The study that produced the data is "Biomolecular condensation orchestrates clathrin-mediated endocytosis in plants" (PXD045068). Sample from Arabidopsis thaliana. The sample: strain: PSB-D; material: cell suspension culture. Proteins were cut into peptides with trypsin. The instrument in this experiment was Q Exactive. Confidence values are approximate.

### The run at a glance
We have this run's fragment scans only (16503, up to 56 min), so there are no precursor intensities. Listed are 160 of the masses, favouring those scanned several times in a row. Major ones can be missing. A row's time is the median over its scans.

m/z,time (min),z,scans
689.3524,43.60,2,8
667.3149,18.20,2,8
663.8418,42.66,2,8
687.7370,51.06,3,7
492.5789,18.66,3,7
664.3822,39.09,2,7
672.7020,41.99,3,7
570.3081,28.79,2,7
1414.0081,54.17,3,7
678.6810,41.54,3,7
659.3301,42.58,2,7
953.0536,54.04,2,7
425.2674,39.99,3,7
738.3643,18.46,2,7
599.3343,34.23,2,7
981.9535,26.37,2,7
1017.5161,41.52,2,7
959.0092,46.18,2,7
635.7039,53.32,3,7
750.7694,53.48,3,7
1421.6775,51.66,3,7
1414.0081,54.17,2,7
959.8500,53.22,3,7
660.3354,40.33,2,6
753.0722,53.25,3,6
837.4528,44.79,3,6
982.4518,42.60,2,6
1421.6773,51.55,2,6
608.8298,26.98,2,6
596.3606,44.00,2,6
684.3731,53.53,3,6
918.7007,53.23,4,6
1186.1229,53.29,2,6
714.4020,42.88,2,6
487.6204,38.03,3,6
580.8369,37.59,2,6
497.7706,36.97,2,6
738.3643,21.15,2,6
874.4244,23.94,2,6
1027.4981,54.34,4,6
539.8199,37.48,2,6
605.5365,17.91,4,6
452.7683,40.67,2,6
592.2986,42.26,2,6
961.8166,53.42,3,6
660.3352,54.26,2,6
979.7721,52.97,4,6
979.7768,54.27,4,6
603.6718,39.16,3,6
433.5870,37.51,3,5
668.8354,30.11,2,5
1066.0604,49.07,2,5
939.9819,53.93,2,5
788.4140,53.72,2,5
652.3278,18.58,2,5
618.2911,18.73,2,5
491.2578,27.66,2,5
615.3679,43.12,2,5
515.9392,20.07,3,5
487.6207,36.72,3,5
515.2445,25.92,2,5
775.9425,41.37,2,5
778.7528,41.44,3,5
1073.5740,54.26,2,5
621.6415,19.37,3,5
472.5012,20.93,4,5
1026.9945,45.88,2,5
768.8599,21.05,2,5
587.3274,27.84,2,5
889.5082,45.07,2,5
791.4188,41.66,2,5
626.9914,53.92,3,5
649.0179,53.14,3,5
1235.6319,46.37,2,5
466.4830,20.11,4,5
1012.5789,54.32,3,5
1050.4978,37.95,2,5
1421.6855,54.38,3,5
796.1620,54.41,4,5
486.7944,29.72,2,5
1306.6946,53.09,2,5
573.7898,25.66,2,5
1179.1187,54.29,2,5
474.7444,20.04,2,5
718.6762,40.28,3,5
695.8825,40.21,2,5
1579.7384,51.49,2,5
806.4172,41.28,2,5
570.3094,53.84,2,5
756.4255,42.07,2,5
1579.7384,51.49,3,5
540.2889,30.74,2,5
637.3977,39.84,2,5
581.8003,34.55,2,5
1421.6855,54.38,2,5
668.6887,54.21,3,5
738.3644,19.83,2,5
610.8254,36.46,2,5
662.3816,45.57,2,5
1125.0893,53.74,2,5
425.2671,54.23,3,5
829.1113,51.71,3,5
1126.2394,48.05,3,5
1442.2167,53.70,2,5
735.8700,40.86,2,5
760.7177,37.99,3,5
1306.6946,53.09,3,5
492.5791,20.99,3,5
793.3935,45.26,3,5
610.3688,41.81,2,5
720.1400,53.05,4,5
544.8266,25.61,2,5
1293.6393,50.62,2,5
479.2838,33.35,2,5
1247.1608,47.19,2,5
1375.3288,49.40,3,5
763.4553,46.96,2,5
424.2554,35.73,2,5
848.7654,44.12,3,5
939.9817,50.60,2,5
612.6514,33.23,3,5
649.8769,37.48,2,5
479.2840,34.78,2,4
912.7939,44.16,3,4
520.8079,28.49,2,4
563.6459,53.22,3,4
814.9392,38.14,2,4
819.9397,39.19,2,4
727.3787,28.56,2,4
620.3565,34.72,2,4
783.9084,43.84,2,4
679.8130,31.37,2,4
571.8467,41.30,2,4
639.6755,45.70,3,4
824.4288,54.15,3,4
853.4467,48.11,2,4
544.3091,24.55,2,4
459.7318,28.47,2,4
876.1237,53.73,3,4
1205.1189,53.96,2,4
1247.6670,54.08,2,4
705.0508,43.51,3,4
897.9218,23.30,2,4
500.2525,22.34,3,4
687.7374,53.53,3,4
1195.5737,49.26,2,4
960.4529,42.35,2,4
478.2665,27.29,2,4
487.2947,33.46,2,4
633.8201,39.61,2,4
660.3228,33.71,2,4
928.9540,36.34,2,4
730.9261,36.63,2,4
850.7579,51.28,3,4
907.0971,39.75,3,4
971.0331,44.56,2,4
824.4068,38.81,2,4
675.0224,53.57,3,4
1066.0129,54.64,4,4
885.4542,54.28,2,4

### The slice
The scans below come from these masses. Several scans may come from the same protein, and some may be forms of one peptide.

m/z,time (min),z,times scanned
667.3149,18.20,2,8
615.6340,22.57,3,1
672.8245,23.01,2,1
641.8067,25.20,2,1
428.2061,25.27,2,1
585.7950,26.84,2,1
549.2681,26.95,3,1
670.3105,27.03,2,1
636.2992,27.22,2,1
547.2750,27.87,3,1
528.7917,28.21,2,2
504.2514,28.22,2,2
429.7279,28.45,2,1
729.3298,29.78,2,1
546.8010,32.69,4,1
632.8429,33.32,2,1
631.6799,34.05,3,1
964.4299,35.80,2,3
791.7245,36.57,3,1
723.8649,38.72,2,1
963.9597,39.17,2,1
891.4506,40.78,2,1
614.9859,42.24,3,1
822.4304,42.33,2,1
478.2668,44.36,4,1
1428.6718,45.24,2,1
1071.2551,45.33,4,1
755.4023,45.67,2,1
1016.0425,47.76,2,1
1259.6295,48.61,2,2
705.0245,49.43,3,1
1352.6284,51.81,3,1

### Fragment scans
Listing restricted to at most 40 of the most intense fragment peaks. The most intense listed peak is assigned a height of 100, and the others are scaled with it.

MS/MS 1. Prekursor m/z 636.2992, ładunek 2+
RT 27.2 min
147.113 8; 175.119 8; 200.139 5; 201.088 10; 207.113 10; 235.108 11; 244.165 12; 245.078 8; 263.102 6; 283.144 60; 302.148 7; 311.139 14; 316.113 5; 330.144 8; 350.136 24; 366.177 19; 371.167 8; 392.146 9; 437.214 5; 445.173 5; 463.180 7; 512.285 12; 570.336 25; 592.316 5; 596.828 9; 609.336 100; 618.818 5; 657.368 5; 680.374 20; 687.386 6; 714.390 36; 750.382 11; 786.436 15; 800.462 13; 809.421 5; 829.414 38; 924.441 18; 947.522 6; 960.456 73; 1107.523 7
Ion assignments:
147.11  y1
244.17  y2
512.29  y5
609.34  y6
680.37  y7
809.42  y8
924.44  y9
201.09  b2
463.18  b4
592.32  y6-NH3
330.14  b3-H2O
445.17  b4-H2O
316.11  int(DEA)
350.14  int(SFD)
366.18  int(PPGN)
392.15  int(FDE)
Top hit: (ac)-ASFDEAPPGNPK
Probability: 99%

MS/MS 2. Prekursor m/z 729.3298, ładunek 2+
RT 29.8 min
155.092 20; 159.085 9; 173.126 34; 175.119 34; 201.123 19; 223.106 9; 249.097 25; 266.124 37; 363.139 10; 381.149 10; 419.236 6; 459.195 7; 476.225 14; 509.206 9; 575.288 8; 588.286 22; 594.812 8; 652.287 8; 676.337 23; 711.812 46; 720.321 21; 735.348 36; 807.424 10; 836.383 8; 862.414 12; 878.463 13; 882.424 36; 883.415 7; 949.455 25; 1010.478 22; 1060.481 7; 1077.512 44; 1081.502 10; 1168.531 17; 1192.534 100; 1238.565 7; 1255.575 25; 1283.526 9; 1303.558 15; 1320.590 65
Ion assignments:
175.12  y1
476.23  y3
575.29  y4
676.34  y5
862.41  y6
949.46  y7
1077.51  y8
1192.53  y9
1320.59  y10
266.12  b2
381.15  b3
509.21  b4
1168.53  b9
1283.53  b10
459.20  y3-NH3
1060.48  y8-NH3
1303.56  y10-NH3
652.29  y10-NH3^2
249.10  b2-NH3
363.14  b3-H2O
720.32  prec-H2O^2
Top hit: HQDQSWTVWDR
Probability: 99%
Likely co-fragmented peptide: SISSAQFFGNQNR/2 at m/z 728.35, with b2 201.12, y5 588.29, y6 735.35, y8 1010.48, y11 1255.58

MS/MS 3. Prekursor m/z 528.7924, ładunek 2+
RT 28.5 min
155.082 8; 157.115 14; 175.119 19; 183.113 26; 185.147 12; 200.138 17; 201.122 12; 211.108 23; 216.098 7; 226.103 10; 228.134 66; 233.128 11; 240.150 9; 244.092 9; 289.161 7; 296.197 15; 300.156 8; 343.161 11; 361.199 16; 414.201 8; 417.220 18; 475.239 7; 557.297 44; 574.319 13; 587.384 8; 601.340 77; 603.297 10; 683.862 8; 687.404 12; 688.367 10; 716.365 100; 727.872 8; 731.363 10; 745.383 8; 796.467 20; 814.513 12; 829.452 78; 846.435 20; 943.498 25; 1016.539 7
Ion assignments:
175.12  y1
289.16  y2
417.22  y3
601.34  y5
716.37  y6
829.45  y7
943.50  y8
228.13  b2
211.11  b2-NH3
200.14  a2
300.16  int(IDA)
343.16  int(NID)
414.20  int(NIDA)
Top hit: LNIDALQNR
Probability: 99%

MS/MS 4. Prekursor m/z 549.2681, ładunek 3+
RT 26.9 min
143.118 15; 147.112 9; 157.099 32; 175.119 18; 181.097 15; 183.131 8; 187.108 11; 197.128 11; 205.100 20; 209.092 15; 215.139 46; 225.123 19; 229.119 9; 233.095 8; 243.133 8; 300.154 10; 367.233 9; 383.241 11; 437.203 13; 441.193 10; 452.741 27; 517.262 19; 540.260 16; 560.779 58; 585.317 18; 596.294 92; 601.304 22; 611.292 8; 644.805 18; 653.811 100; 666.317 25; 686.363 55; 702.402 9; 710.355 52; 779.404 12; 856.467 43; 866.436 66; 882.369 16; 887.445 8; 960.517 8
Ion assignments:
175.12  y1
601.30  y5
452.74  y7^2
517.26  y8^2
560.78  y9^2
596.29  y10^2
653.81  y11^2
710.36  y12^2
887.45  y7-NH3
644.81  y11-H2O^2
209.09  b2-H2O
437.20  b4-H2O
229.12  int(LD)
300.15  int(LDA)
Top hit: EPLDASEFRPQNSR
Probability: 99%

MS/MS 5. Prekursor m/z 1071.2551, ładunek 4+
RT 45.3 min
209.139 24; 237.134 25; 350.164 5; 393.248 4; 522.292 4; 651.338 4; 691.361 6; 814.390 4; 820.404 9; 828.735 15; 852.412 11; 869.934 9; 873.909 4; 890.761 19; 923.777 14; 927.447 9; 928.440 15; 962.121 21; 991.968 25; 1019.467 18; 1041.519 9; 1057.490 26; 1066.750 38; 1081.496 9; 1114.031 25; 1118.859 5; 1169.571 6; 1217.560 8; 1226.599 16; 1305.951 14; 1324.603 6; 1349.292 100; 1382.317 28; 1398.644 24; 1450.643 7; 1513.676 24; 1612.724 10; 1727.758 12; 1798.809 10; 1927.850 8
Ion assignments:
393.25  y3
522.29  y4
651.34  y5
814.39  y6
928.44  y7
1041.52  y8
1169.57  y9
1226.60  y10
1398.64  y12
1513.68  y13
1612.72  y14
1727.76  y15
1798.81  y16
1927.85  y17
1349.29  y35^3
1382.32  y36^3
237.13  b2
828.74  b21^3
852.41  b22^3
890.76  b23^3
923.78  b24^3
962.12  b25^3
1019.47  b27^3
1118.86  b30^3
1324.60  y11-NH3
350.16  b3-H2O
209.14  a2
1066.75  prec-H2O^4
Top hit: HVMTNLGEKLTDEEVEEMIREADVDGDGQINYEEFVK
Probability: 90%

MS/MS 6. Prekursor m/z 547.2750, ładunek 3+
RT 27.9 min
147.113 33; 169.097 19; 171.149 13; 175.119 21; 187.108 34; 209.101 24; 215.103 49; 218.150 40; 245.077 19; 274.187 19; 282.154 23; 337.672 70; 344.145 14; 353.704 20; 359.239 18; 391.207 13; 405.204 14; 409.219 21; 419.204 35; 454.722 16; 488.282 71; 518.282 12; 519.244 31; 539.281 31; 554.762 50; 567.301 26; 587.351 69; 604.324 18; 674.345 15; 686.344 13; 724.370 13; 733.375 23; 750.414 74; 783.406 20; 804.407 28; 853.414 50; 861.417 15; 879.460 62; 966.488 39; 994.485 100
Ion assignments: none made
Top hit: no reliable match

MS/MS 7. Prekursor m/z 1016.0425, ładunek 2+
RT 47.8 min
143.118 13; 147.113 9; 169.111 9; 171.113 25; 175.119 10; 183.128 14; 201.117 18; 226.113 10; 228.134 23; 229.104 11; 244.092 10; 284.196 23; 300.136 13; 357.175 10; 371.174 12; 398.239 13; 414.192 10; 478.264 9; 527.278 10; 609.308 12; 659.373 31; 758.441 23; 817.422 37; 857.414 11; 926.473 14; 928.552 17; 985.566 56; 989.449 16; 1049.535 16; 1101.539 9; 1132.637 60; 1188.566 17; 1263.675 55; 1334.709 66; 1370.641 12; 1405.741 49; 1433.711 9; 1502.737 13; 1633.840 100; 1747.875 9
Ion assignments:
147.11  y1
659.37  y6
758.44  y7
928.55  y9
985.57  y10
1132.64  y11
1263.68  y12
1334.71  y13
1405.74  y14
1633.84  y16
817.42  y16^2
1747.88  y17
171.11  b2
284.20  b3
398.24  b4
478.26  b5-NH3
609.31  b6-NH3
143.12  a2
228.13  int(LN)
300.14  int(PMA)
357.18  int(QEV)
371.17  int(PMAA)
Top hit: AVLNPMAAMFGGIVGQEVVK
Probability: 99%

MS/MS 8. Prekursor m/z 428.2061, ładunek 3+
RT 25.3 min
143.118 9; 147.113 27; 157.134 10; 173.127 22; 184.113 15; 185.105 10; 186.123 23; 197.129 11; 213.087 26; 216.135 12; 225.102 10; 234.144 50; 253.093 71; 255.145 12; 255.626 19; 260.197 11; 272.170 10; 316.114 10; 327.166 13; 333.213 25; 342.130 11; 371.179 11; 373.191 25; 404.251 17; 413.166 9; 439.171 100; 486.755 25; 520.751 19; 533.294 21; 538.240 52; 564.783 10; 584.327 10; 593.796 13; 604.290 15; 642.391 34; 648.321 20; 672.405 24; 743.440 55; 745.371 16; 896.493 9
Ion assignments:
147.11  y1
234.14  y2
333.21  y3
404.25  y4
533.29  y5
648.32  y6
745.37  y7
373.19  y7^2
253.09  b2
439.17  b3
538.24  b4
216.14  y2-H2O
197.13  int(VP)
213.09  int(PD)
316.11  int(DEA)
342.13  int(PDE)
413.17  int(PDEA)
Top hit: DHWVPDEAVSK
Probability: 99%

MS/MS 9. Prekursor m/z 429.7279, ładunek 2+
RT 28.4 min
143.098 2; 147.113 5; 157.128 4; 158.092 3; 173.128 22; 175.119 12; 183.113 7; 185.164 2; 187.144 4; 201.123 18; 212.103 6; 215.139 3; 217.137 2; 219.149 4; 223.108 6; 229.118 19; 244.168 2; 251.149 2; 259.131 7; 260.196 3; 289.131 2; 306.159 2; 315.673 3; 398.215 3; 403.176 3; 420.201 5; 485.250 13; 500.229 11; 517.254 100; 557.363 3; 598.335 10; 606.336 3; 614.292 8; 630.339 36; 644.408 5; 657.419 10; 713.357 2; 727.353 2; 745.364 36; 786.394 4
Ion assignments:
175.12  y1
306.16  y2
420.20  y3
517.25  y4
259.13  y4^2
630.34  y5
315.67  y5^2
745.36  y6
229.12  b2
158.09  y1-NH3
289.13  y2-NH3
403.18  y3-NH3
500.23  y4-NH3
727.35  y6-H2O
201.12  a2
212.10  int(PN)
Top hit: IDIPNMR
Probability: 99%

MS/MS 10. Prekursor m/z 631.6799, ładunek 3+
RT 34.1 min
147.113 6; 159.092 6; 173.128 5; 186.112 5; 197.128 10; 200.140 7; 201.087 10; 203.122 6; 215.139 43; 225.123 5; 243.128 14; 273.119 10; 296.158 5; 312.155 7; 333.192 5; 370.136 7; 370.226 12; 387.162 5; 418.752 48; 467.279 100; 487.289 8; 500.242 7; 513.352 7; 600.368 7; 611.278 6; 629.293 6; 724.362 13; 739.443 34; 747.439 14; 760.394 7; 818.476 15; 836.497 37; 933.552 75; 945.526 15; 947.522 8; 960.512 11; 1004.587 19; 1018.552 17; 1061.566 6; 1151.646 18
Ion assignments:
513.35  y4
739.44  y6
370.23  y6^2
836.50  y7
418.75  y7^2
933.55  y8
467.28  y8^2
1004.59  y9
1151.65  y10
629.29  b6
225.12  b2-H2O
312.16  b3-H2O
611.28  b6-H2O
724.36  b7-H2O
215.14  a2
273.12  int(SGQ)
387.16  int(SGQN)
Top hit: EISGQNIFAPPPEIKPR
Probability: 90%
Likely co-fragmented peptide: EIAEAFLGSPVK/2 at m/z 630.84, with y1 147.11, y5 487.29, y6 600.37, y7 747.44, y8 818.48, y9 947.52, y10 1018.55

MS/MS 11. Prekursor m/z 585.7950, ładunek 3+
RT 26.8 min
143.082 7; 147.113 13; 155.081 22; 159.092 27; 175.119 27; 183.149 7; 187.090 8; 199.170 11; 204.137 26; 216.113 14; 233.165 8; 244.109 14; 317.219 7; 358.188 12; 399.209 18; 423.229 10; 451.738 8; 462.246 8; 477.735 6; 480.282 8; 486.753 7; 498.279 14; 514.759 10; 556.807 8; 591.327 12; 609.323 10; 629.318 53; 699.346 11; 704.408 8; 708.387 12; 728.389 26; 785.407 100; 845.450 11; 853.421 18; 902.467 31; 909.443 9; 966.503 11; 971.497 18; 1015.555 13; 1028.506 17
Ion assignments: none made
Top hit: unidentified
Seems to contain ions of: AAGWGVMVSHR/2 at m/z 585.80, with b2 143.08, y1 175.12, y3 399.21, y4 498.28, y5 629.32, y6 728.39, y7 785.41, y9 1028.51

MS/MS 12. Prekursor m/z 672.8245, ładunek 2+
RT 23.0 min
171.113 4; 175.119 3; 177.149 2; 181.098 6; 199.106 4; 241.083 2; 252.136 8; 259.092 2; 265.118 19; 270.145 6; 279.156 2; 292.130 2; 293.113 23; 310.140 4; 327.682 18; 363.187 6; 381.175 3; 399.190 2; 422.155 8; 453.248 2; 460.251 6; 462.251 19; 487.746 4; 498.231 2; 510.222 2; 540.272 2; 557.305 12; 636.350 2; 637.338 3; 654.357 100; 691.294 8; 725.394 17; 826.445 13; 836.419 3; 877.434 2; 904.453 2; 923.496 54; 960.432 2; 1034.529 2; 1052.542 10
Ion assignments:
175.12  y1
460.25  y4
557.31  y5
654.36  y6
327.68  y6^2
725.39  y7
826.45  y8
923.50  y9
462.25  y9^2
1052.54  y10
293.11  b2
422.16  b3
691.29  b6
540.27  y5-NH3
636.35  y6-H2O
453.25  y9-H2O^2
1034.53  y10-H2O
265.12  a2
171.11  int(PT-CO)
181.10  int(PT-H2O)
199.11  int(PT)
241.08  int(EE-H2O)
252.14  int(PTA-H2O)
259.09  int(EE)
270.15  int(PTA)
399.19  int(EPTA)
Top hit: YEEPTAPPPSTR
Probability: 99%

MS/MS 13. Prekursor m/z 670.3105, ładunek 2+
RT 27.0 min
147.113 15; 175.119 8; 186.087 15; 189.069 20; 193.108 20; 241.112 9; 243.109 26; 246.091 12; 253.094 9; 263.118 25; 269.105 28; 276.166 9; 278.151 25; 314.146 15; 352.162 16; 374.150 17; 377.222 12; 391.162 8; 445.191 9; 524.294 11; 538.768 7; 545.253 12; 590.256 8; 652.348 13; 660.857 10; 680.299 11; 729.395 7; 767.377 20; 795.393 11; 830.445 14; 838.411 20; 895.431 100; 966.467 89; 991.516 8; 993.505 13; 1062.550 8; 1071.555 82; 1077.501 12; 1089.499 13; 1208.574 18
Ion assignments:
147.11  y1
278.15  y2
377.22  y3
524.29  y4
652.35  y5
767.38  y6
838.41  y7
895.43  y8
966.47  y9
1208.57  y12
189.07  b2
246.09  b3
374.15  b4
445.19  b5
1077.50  y10-NH3
538.77  y10-H2O^2
186.09  int(GQ)
243.11  int(GGQ)
314.15  int(GGQA)
391.16  int(DQF)
Top hit: MGGQAGADQFVMK
Probability: 99%

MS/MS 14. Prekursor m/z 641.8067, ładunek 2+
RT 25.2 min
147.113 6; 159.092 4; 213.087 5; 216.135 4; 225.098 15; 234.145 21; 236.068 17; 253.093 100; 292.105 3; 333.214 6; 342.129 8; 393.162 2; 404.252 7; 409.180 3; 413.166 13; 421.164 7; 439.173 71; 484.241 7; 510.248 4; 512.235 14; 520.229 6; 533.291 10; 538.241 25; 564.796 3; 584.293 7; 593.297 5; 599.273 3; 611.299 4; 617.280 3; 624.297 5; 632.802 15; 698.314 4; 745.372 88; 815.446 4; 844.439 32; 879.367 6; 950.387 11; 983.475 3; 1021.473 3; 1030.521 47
Same neutral mass as scan 8, at another charge and at about the same time. Recurring here: that scan's b3, b4, y1, y2, y3, y4, y5 and y7.
Ion assignments:
147.11  y1
234.15  y2
333.21  y3
404.25  y4
533.29  y5
745.37  y7
844.44  y8
1030.52  y9
584.29  y10^2
253.09  b2
439.17  b3
538.24  b4
879.37  b7
216.14  y2-H2O
421.16  b3-H2O
520.23  b4-H2O
617.28  b5-H2O
225.10  a2
510.25  a4
632.80  prec-H2O^2
213.09  int(PD)
342.13  int(PDE)
413.17  int(PDEA)
512.24  int(PDEAV)
159.09  Imm-W
Top hit: DHWVPDEAVSK
Probability: 99%

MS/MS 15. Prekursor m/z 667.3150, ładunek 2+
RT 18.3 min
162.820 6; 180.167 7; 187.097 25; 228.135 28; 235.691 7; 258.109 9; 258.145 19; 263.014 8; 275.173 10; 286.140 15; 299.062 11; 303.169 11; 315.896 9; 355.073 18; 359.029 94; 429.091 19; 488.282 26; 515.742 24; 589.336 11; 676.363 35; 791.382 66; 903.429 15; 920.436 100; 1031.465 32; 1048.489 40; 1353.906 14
Ion assignments:
275.17  y2
488.28  y5
589.34  y6
676.36  y7
791.38  y8
920.44  y9
1048.49  y10
286.14  b3
1031.47  y10-NH3
515.74  y10-H2O^2
258.15  a3
228.14  int(VQ)
258.11  int(QE)
Top hit: ADVQEDSTGGVQK
Probability: 99%

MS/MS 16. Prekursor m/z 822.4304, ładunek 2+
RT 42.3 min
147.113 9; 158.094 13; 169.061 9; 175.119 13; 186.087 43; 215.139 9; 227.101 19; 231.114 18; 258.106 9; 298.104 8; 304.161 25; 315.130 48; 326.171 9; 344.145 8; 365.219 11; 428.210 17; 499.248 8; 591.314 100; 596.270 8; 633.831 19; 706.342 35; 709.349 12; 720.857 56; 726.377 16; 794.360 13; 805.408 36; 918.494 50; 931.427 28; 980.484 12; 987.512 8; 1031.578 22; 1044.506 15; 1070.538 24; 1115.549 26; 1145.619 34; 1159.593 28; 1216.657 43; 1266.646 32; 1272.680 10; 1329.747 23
Ion assignments:
147.11  y1
365.22  y3
591.31  y5
706.34  y6
805.41  y7
918.49  y8
1031.58  y9
1145.62  y10
1216.66  y11
1329.75  y12
186.09  b2
315.13  b3
428.21  b4
499.25  b5
726.38  b7
169.06  b2-NH3
298.10  b3-NH3
596.27  b6-NH3
709.35  b7-NH3
158.09  a2
227.10  int(PE)
Top hit: NAELANLLVDPEFAK
Probability: 90%

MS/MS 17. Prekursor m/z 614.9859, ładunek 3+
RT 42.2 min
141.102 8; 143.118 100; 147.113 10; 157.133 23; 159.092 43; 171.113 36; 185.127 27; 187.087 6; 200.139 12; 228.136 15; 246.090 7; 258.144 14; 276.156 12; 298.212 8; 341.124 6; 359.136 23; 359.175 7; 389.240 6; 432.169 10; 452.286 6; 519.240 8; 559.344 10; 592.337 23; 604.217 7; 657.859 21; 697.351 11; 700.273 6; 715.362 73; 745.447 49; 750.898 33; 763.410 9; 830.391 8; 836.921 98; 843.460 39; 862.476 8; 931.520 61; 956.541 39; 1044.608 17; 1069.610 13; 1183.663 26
Ion assignments:
147.11  y1
276.16  y2
519.24  y4
715.36  y6
843.46  y7
956.54  y8
1183.66  y10
592.34  y10^2
657.86  y11^2
750.90  y12^2
836.92  y14^2
171.11  b2
228.14  b3
258.14  y2-H2O
697.35  y6-H2O
143.12  a2
200.14  a3
246.09  int(MN)
359.14  int(GDW)
359.18  int(MNI)
432.17  int(WMN)
159.09  Imm-W
Top hit: GLGDWMNIIKPVNEEK
Probability: 99%

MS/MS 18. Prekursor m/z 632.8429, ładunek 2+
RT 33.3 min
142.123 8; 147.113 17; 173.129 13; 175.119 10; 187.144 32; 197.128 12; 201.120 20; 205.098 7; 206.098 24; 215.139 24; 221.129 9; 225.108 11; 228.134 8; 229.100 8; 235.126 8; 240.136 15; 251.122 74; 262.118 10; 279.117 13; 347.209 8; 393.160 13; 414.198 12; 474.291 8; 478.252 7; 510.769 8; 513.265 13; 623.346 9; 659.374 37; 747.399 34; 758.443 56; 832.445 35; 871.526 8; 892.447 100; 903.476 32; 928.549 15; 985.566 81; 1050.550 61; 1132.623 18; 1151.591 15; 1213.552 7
Ion assignments:
147.11  y1
832.45  y7
903.48  y8
1050.55  y9
1151.59  y10
215.14  b2
747.40  b7
197.13  b2-H2O
187.14  a2
Top hit: ITFASQVEELK
Probability: 99%

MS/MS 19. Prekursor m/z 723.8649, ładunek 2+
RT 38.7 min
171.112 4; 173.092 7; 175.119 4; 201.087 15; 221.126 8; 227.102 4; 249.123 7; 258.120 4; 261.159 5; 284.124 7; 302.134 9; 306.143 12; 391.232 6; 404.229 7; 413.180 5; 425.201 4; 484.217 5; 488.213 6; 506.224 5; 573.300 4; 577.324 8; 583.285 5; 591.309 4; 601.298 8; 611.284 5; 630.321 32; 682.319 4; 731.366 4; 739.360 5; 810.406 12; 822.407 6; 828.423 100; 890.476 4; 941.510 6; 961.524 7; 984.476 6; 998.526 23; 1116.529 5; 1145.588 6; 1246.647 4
Ion assignments:
404.23  y3
630.32  y5
731.37  y6
828.42  y7
941.51  y8
998.53  y9
1145.59  y10
573.30  y10^2
1246.65  y11
201.09  b2
302.13  b3
506.22  b5
810.41  y7-H2O
284.12  b3-H2O
488.21  b5-H2O
601.30  b6-H2O
173.09  a2
171.11  int(GI)
221.13  int(TF-CO)
227.10  int(PE)
249.12  int(TF)
306.14  int(TFG)
413.18  int(PEW)
425.20  int(PTPE)
484.22  int(PEWA)
611.28  int(PTPEW)
682.32  int(PTPEWA)
Top hit: AETFGIPTPEWAK
Probability: 99%

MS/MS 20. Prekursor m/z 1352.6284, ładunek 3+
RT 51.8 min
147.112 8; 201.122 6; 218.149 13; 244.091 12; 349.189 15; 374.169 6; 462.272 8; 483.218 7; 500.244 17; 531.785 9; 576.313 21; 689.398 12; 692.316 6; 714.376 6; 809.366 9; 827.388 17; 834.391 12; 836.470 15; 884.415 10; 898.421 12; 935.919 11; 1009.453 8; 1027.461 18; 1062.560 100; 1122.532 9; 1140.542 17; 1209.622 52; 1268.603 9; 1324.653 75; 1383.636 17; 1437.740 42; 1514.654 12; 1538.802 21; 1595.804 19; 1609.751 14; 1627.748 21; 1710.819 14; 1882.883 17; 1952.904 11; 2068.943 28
Ion assignments:
147.11  y1
218.15  y2
349.19  y3
462.27  y4
576.31  y5
689.40  y6
836.47  y7
1062.56  y9
531.79  y9^2
1209.62  y10
1324.65  y11
1437.74  y12
1538.80  y13
1595.80  y14
1710.82  y15
1882.88  y17
2068.94  y19
201.12  b2
500.24  b5
827.39  b8
898.42  b9
1027.46  b10
1140.54  b11
1268.60  b12
1383.64  b13
483.22  b5-NH3
809.37  b8-H2O
1009.45  b10-H2O
1122.53  b11-H2O
244.09  int(QD)
374.17  int(FPE)
714.38  int(PEFLNL)
Top hit: SLGQNPTEAELQDM(ox)INEVDADGN(deam)GTIDFPEFLNLMAK as its M+2 isotope
Probability: 90%

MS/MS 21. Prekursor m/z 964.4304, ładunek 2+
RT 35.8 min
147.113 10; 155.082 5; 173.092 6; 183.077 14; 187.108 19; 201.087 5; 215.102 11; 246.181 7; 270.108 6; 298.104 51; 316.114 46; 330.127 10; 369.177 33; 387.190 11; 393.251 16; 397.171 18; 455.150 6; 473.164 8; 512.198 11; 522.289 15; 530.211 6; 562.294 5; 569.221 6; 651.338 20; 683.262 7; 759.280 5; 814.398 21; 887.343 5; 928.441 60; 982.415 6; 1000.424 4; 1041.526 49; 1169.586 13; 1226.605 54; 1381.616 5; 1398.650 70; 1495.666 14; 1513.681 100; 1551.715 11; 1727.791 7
Compared with scan 5, this peptide measures about 2354.15 Da lighter. Shared peaks include scan 5's y6, y7, y8, y9, y10, y12, y13 and y15.
Ion assignments:
147.11  y1
246.18  y2
393.25  y3
522.29  y4
651.34  y5
814.40  y6
928.44  y7
1041.53  y8
1169.59  y9
1226.61  y10
1398.65  y12
1513.68  y13
1727.79  y15
201.09  b2
316.11  b3
530.21  b5
759.28  b8
887.34  b9
1000.42  b10
1381.62  y12-NH3
1495.67  y13-H2O
183.08  b2-H2O
298.10  b3-H2O
397.17  b4-H2O
512.20  b5-H2O
569.22  b6-H2O
982.42  b10-H2O
173.09  a2
187.11  int(DV-CO)
215.10  int(DV)
330.13  int(DVD)
Top hit: EADVDGDGQINYEEFVK
Probability: 99%

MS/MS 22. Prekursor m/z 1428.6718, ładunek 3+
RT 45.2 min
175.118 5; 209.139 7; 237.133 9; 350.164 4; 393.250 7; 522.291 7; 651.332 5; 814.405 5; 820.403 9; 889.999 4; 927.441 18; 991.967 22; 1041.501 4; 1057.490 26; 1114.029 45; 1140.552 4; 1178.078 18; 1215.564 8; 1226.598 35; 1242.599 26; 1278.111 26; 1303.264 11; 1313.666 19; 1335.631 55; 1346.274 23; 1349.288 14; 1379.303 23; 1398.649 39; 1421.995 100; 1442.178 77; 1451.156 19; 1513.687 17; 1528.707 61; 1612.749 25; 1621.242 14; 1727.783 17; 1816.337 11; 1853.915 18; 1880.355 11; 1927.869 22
Ion assignments:
393.25  y3
522.29  y4
651.33  y5
814.41  y6
1226.60  y10
1398.65  y12
1513.69  y13
1612.75  y14
1727.78  y15
1927.87  y17
1349.29  y35^3
237.13  b2
1178.08  b20^2
1242.60  b21^2
1278.11  b22^2
1335.63  b23^2
1528.71  b27^2
1621.24  b29^2
1816.34  b32^2
350.16  b3-H2O
209.14  a2
1422.00  prec-H2O^3
Top hit: HVMTNLGEKLTDEEVEEMIREADVDGDGQINYEEFVK as its M+2 isotope
Probability: 90%

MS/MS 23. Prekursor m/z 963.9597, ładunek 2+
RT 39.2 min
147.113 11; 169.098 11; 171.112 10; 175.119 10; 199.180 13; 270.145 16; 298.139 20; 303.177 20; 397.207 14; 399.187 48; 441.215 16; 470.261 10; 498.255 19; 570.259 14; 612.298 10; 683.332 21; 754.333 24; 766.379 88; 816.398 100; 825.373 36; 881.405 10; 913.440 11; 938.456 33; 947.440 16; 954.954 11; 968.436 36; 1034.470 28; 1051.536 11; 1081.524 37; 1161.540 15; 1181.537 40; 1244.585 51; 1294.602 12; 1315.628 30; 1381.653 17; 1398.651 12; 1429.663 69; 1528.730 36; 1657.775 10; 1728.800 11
Ion assignments:
147.11  y1
441.22  y3
570.26  y4
766.38  y6
881.41  y7
968.44  y8
1081.52  y9
1244.59  y10
1315.63  y11
1429.66  y12
1528.73  y13
1657.78  y14
1728.80  y15
913.44  y16^2
270.15  b3
399.19  b4
498.26  b5
612.30  b6
683.33  b7
1161.54  b11
171.11  a2
470.26  a5
954.95  prec-H2O^2
169.10  int(PA)
298.14  int(PAE)
397.21  int(PAEV)
Top hit: TPAEVNAYLSDPVEYMK
Probability: 99%

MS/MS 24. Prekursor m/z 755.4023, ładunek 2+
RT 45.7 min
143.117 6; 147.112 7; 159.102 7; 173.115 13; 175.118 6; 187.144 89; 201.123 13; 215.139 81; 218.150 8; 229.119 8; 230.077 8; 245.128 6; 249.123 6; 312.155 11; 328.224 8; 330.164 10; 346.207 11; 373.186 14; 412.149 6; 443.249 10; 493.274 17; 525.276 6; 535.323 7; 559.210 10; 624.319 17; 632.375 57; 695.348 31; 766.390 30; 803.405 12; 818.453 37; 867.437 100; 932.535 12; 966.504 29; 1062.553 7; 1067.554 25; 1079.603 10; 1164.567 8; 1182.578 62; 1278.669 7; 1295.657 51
Ion assignments:
147.11  y1
218.15  y2
346.21  y3
493.27  y4
624.32  y5
695.35  y6
766.39  y7
867.44  y8
966.50  y9
1067.55  y10
1182.58  y11
1295.66  y12
215.14  b2
328.22  b3
443.25  b4
201.12  y2-NH3
525.28  y10-H2O^2
1164.57  y11-H2O
187.14  a2
229.12  int(LD)
312.16  int(LDT-H2O)
330.16  int(LDT)
Top hit: TLLDTVTAAMFQAK
Probability: 99%

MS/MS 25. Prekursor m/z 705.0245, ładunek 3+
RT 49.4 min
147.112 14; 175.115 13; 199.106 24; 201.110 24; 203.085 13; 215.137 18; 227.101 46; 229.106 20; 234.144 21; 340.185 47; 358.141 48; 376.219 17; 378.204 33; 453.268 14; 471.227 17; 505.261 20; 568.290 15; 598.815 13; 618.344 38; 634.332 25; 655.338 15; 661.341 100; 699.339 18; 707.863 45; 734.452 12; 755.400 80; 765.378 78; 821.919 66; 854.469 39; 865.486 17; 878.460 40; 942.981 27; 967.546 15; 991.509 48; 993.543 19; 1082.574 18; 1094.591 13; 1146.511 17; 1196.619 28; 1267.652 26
Ion assignments:
147.11  y1
234.14  y2
376.22  y4
505.26  y5
618.34  y6
755.40  y7
378.20  y7^2
854.47  y8
967.55  y9
1082.57  y10
1196.62  y11
598.82  y11^2
1267.65  y12
634.33  y12^2
707.86  y13^2
765.38  y14^2
821.92  y15^2
878.46  y16^2
942.98  y17^2
991.51  y18^2
661.34  y18^3
358.14  b3
471.23  b4
699.34  b6
1146.51  b10
199.11  int(PE-CO)
227.10  int(PE)
340.19  int(PEL)
453.27  int(PELL)
568.29  int(PELLD)
Top hit: MPELLDFANDLVHLEAASK
Probability: 99%
Likely co-fragmented peptide: AMLTQMISIVFR/2 at m/z 705.39, with b2 203.09, y6 734.45, y7 865.49, y8 993.54, y9 1094.59

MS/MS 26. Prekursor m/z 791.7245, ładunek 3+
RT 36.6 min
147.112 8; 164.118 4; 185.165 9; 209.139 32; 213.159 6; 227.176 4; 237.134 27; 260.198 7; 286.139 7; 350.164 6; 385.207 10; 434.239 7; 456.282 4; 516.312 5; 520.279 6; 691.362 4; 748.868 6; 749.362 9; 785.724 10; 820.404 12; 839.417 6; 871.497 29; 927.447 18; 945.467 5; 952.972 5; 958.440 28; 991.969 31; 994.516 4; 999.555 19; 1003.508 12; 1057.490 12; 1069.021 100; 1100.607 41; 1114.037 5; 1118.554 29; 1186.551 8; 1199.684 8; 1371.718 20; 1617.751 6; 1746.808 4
Ion assignments:
839.42  y14^2
952.97  y16^2
1003.51  y17^2
1069.02  y18^2
1118.55  y19^2
237.13  b2
350.16  b3-H2O
209.14  a2
785.72  prec-H2O^3
Top hit: HVMTNLGEKLTDEEVEEMIR
Probability: 55%
Not ruled out: another sequence or form (45%)

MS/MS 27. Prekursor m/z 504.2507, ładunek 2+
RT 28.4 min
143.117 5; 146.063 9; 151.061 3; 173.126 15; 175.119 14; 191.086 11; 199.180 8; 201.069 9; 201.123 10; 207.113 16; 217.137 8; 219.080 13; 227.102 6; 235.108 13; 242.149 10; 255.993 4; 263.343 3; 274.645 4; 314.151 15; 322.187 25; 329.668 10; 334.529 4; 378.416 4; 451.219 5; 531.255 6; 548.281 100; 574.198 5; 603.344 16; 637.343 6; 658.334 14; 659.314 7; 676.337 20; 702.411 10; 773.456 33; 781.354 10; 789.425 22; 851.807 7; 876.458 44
Ion assignments:
175.12  y1
322.19  y2
548.28  y4
274.65  y4^2
676.34  y5
789.43  y6
876.46  y7
219.08  b2
531.26  y4-NH3
658.33  y5-H2O
659.31  y5-NH3
329.67  y5-H2O^2
201.07  b2-H2O
314.15  b3-H2O
191.09  a2
201.12  int(SL)
227.10  int(PE)
242.15  int(LQ)
Top hit: MSLQPEFR
Probability: 99%

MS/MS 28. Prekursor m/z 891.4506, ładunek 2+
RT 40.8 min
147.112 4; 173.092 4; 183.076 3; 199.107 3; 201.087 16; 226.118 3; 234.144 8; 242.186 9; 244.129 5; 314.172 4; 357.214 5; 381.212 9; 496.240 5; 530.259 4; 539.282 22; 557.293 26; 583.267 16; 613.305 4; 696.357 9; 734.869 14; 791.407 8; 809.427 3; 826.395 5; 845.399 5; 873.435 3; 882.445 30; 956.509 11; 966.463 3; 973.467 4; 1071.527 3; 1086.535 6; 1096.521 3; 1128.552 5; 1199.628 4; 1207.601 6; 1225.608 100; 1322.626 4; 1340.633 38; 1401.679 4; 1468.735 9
Ion assignments:
147.11  y1
234.14  y2
381.21  y3
496.24  y4
583.27  y5
696.36  y6
809.43  y7
956.51  y8
1071.53  y9
1128.55  y10
1225.61  y11
613.31  y11^2
1340.63  y12
1468.74  y13
734.87  y13^2
791.41  y14^2
201.09  b2
314.17  b3
557.29  b5
826.40  b8
973.47  b9
1086.54  b10
1199.63  b11
1401.68  b13
1207.60  y11-H2O
1322.63  y12-H2O
183.08  b2-H2O
539.28  b5-H2O
173.09  a2
882.45  prec-H2O^2
242.19  int(LK)
244.13  int(KD)
357.21  int(LKD)
530.26  int(PGDFL)
Top hit: EALKDPGDFLLSDFSK
Probability: 99%

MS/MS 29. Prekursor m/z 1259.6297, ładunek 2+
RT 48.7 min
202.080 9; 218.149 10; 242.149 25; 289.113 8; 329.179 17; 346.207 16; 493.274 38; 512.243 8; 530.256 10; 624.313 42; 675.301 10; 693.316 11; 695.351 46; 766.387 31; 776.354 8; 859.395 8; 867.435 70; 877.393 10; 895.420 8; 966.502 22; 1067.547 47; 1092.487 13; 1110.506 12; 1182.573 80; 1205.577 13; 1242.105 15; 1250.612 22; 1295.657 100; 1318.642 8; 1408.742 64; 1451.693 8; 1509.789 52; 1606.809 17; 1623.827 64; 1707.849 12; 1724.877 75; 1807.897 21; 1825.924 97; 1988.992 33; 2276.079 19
Against scan 24, this peptide measures about 1008.45 Da heavier. Shared peaks include that scan's y5, y6, y7, y8, y9, y10, y11 and y12. Moved by the same mass: scan 24's b4 to 1451.69 (b13 here).
Ion assignments:
218.15  y2
346.21  y3
493.27  y4
624.31  y5
695.35  y6
766.39  y7
867.44  y8
966.50  y9
1067.55  y10
1182.57  y11
1295.66  y12
1408.74  y13
1509.79  y14
1623.83  y15
1724.88  y16
1825.92  y17
1988.99  y18
242.15  b2
329.18  b3
530.26  b5
693.32  b6
1110.51  b10
1451.69  b13
1606.81  y15-NH3
1707.85  y16-NH3
512.24  b5-H2O
675.30  b6-H2O
776.35  b7-H2O
877.39  b8-H2O
1092.49  b10-H2O
1205.58  b11-H2O
1250.61  prec-H2O^2
202.08  int(SN)
289.11  int(SNS)
Top hit: LQSNSYTTNTLLDTVTAAMFQAK
Probability: 99%

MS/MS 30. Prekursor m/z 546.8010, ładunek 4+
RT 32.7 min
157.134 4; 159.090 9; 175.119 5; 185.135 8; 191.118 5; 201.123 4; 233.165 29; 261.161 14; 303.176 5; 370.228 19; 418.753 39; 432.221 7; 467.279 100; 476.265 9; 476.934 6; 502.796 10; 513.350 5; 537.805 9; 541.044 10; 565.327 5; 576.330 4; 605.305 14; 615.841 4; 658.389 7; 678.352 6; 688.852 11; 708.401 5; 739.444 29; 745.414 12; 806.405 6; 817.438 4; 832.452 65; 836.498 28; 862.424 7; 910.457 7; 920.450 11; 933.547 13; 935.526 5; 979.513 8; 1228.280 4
Against scan 10, this peptide measures about 291.16 Da heavier. Shared peaks include that scan's y4, y6, y6^2, y7, y7^2, y8 and y8^2. Moved by the same mass: that scan's b6 to 920.45 (b8 here).
Ion assignments:
175.12  y1
513.35  y4
739.44  y6
370.23  y6^2
836.50  y7
418.75  y7^2
933.55  y8
467.28  y8^2
502.80  y9^2
576.33  y10^2
678.35  b6
806.41  b7
920.45  b8
745.41  y13-NH3^2
817.44  y15-NH3^2
201.12  int(IS)
233.17  int(IF-CO)
261.16  int(IF)
Top hit: YKEISGQNIFAPPPEIKPR
Probability: 99%

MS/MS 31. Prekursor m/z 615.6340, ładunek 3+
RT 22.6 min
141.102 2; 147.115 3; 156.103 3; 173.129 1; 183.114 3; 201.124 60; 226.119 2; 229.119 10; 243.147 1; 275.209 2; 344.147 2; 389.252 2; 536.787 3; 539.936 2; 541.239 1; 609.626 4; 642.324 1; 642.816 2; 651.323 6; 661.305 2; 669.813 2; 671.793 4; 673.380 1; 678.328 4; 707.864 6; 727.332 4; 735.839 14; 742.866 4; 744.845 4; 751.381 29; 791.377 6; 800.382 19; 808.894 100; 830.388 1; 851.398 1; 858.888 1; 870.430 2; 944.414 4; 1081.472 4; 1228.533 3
Ion assignments:
147.12  y1
275.21  y2
389.25  y3
673.38  y5
536.79  y8^2
651.32  y10^2
707.86  y11^2
751.38  y12^2
808.89  y13^2
229.12  b2
344.15  b3
642.32  y10-H2O^2
642.82  y10-NH3^2
742.87  y12-NH3^2
800.38  y13-NH3^2
201.12  a2
243.15  int(NK)
Top hit: DIDSINDRNEHFNKK
Probability: 99%

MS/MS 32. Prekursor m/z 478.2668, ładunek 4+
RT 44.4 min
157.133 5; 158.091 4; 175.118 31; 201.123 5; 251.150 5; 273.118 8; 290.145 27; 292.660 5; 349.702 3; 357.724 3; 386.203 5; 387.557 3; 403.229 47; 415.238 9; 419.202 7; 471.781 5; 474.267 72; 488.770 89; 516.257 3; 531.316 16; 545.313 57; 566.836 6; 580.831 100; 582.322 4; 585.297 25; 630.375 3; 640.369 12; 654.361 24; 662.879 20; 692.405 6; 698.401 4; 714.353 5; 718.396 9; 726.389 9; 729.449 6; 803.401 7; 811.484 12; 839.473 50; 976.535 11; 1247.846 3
Ion assignments:
175.12  y1
290.15  y2
403.23  y3
474.27  y4
419.20  b3
516.26  b4
726.39  b6
839.47  b7
976.54  b8
488.77  b8^2
545.31  b9^2
580.83  b10^2
387.56  b10^3
654.36  b11^2
718.40  b12^2
158.09  y1-NH3
273.12  y2-NH3
386.20  y3-NH3
585.30  y5-NH3
292.66  y5-H2O^2
803.40  y7-NH3
698.40  a6
811.48  a7
251.15  int(LH)
Top hit: FDRPPLLHLAFQALDR as its M+1 isotope
Probability: 99%

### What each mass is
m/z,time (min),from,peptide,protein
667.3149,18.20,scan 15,ADVQEDSTGGVQK,FREE1
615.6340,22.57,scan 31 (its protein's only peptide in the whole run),DIDSINDRNEHFNKK,Pre-mRNA-splicing factor SYF2 (A0A5S9WYU9) (rests on one peptide)
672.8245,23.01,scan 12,YEEPTAPPPSTR,hypothetical protein (A0A7G2EB68)
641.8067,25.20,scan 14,DHWVPDEAVSK,FREE1
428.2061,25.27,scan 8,DHWVPDEAVSK,FREE1
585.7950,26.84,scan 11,no label,-
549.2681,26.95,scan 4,EPLDASEFRPQNSR,UBA2
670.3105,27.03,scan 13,MGGQAGADQFVMK,hypothetical protein (A0A7G2EB68)
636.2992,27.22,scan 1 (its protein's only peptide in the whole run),(ac)-ASFDEAPPGNPK,CYTC-2 (rests on one peptide)
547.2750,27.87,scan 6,no label,-
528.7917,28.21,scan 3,LNIDALQNR,UBA2
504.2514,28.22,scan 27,MSLQPEFR,UBA2
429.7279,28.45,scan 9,IDIPNMR,hypothetical protein (A0A7G2EB68)
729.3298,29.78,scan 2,HQDQSWTVWDR,UBA2
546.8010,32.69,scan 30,YKEISGQNIFAPPPEIKPR,N-lysine methyltransferase (F4IA48)
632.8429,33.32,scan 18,ITFASQVEELK,FH14
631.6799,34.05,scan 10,EISGQNIFAPPPEIKPR,N-lysine methyltransferase (F4IA48)
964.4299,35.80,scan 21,EADVDGDGQINYEEFVK,CAM1 (or a close relative)
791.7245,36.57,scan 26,HVMTNLGEKLTDEEVEEMIR (uncertain),"CAM1, if the peptide is right"
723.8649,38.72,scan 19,AETFGIPTPEWAK,UBA2
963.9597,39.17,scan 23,TPAEVNAYLSDPVEYMK,UBA2
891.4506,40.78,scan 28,EALKDPGDFLLSDFSK,UBA2
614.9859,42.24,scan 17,GLGDWMNIIKPVNEEK,FREE1
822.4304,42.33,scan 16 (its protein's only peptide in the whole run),NAELANLLVDPEFAK,PGD2 (rests on one peptide)
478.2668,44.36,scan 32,FDRPPLLHLAFQALDR as its M+1 isotope,UBA2
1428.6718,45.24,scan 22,HVMTNLGEKLTDEEVEEMIREADVDGDGQINYEEFVK as its M+2 isotope,CAM1
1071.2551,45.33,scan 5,HVMTNLGEKLTDEEVEEMIREADVDGDGQINYEEFVK,CAM1
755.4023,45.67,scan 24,TLLDTVTAAMFQAK,FREE1
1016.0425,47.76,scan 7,AVLNPMAAMFGGIVGQEVVK,UBA2 (or a close relative)
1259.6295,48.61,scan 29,LQSNSYTTNTLLDTVTAAMFQAK,FREE1
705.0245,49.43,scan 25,MPELLDFANDLVHLEAASK,FH14
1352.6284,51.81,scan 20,SLGQNPTEAELQDM(ox)INEVDADGN(deam)GTIDFPEFLNLMAK as its M+2 isotope,CAM1

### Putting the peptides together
- Scans 2, 3, 4, 7, 19, 23, 27, 28 and 32: 9 peptides of Ubiquitin-activating enzyme E1 2 (UBA2, P92974). These scans cover residues 331-362, 415-434, 458-471, 564-572, 680-696, 795-807, 864-871 and 975-985 of its 1077 residues. 1 of the peptides could also come from a close relative.
- Scans 5, 20, 21 and 22: 3 peptides of Calmodulin-1 (CAM1, P0DH95). These scans cover residues 39-75 and 108-144 of its 149 residues. 1 of the peptides could also come from a close relative. Scan 26 may belong here too.
- Scans 8, 14, 15, 17, 24 and 29: 5 peptides of Protein FREE1 (FREE1, Q9ASS2). These scans cover residues 303-315, 388-410 and 434-460 of its 601 residues.
- Scans 9, 12 and 13: 3 peptides of hypothetical protein (AT9943_LOCUS7709, A0A7G2EB68). These scans cover residues 18-29, 138-144 and 219-231 of its 724 residues.
- Scans 10 and 30: 2 peptides of N-lysine methyltransferase (At1g78150, F4IA48). These scans cover residues 183-201 of its 303 residues.
- Scans 18 and 25: 2 peptides of Formin-like protein 14 (FH14, Q9C6S1). These scans cover residues 980-990 and 1067-1085 of its 1230 residues.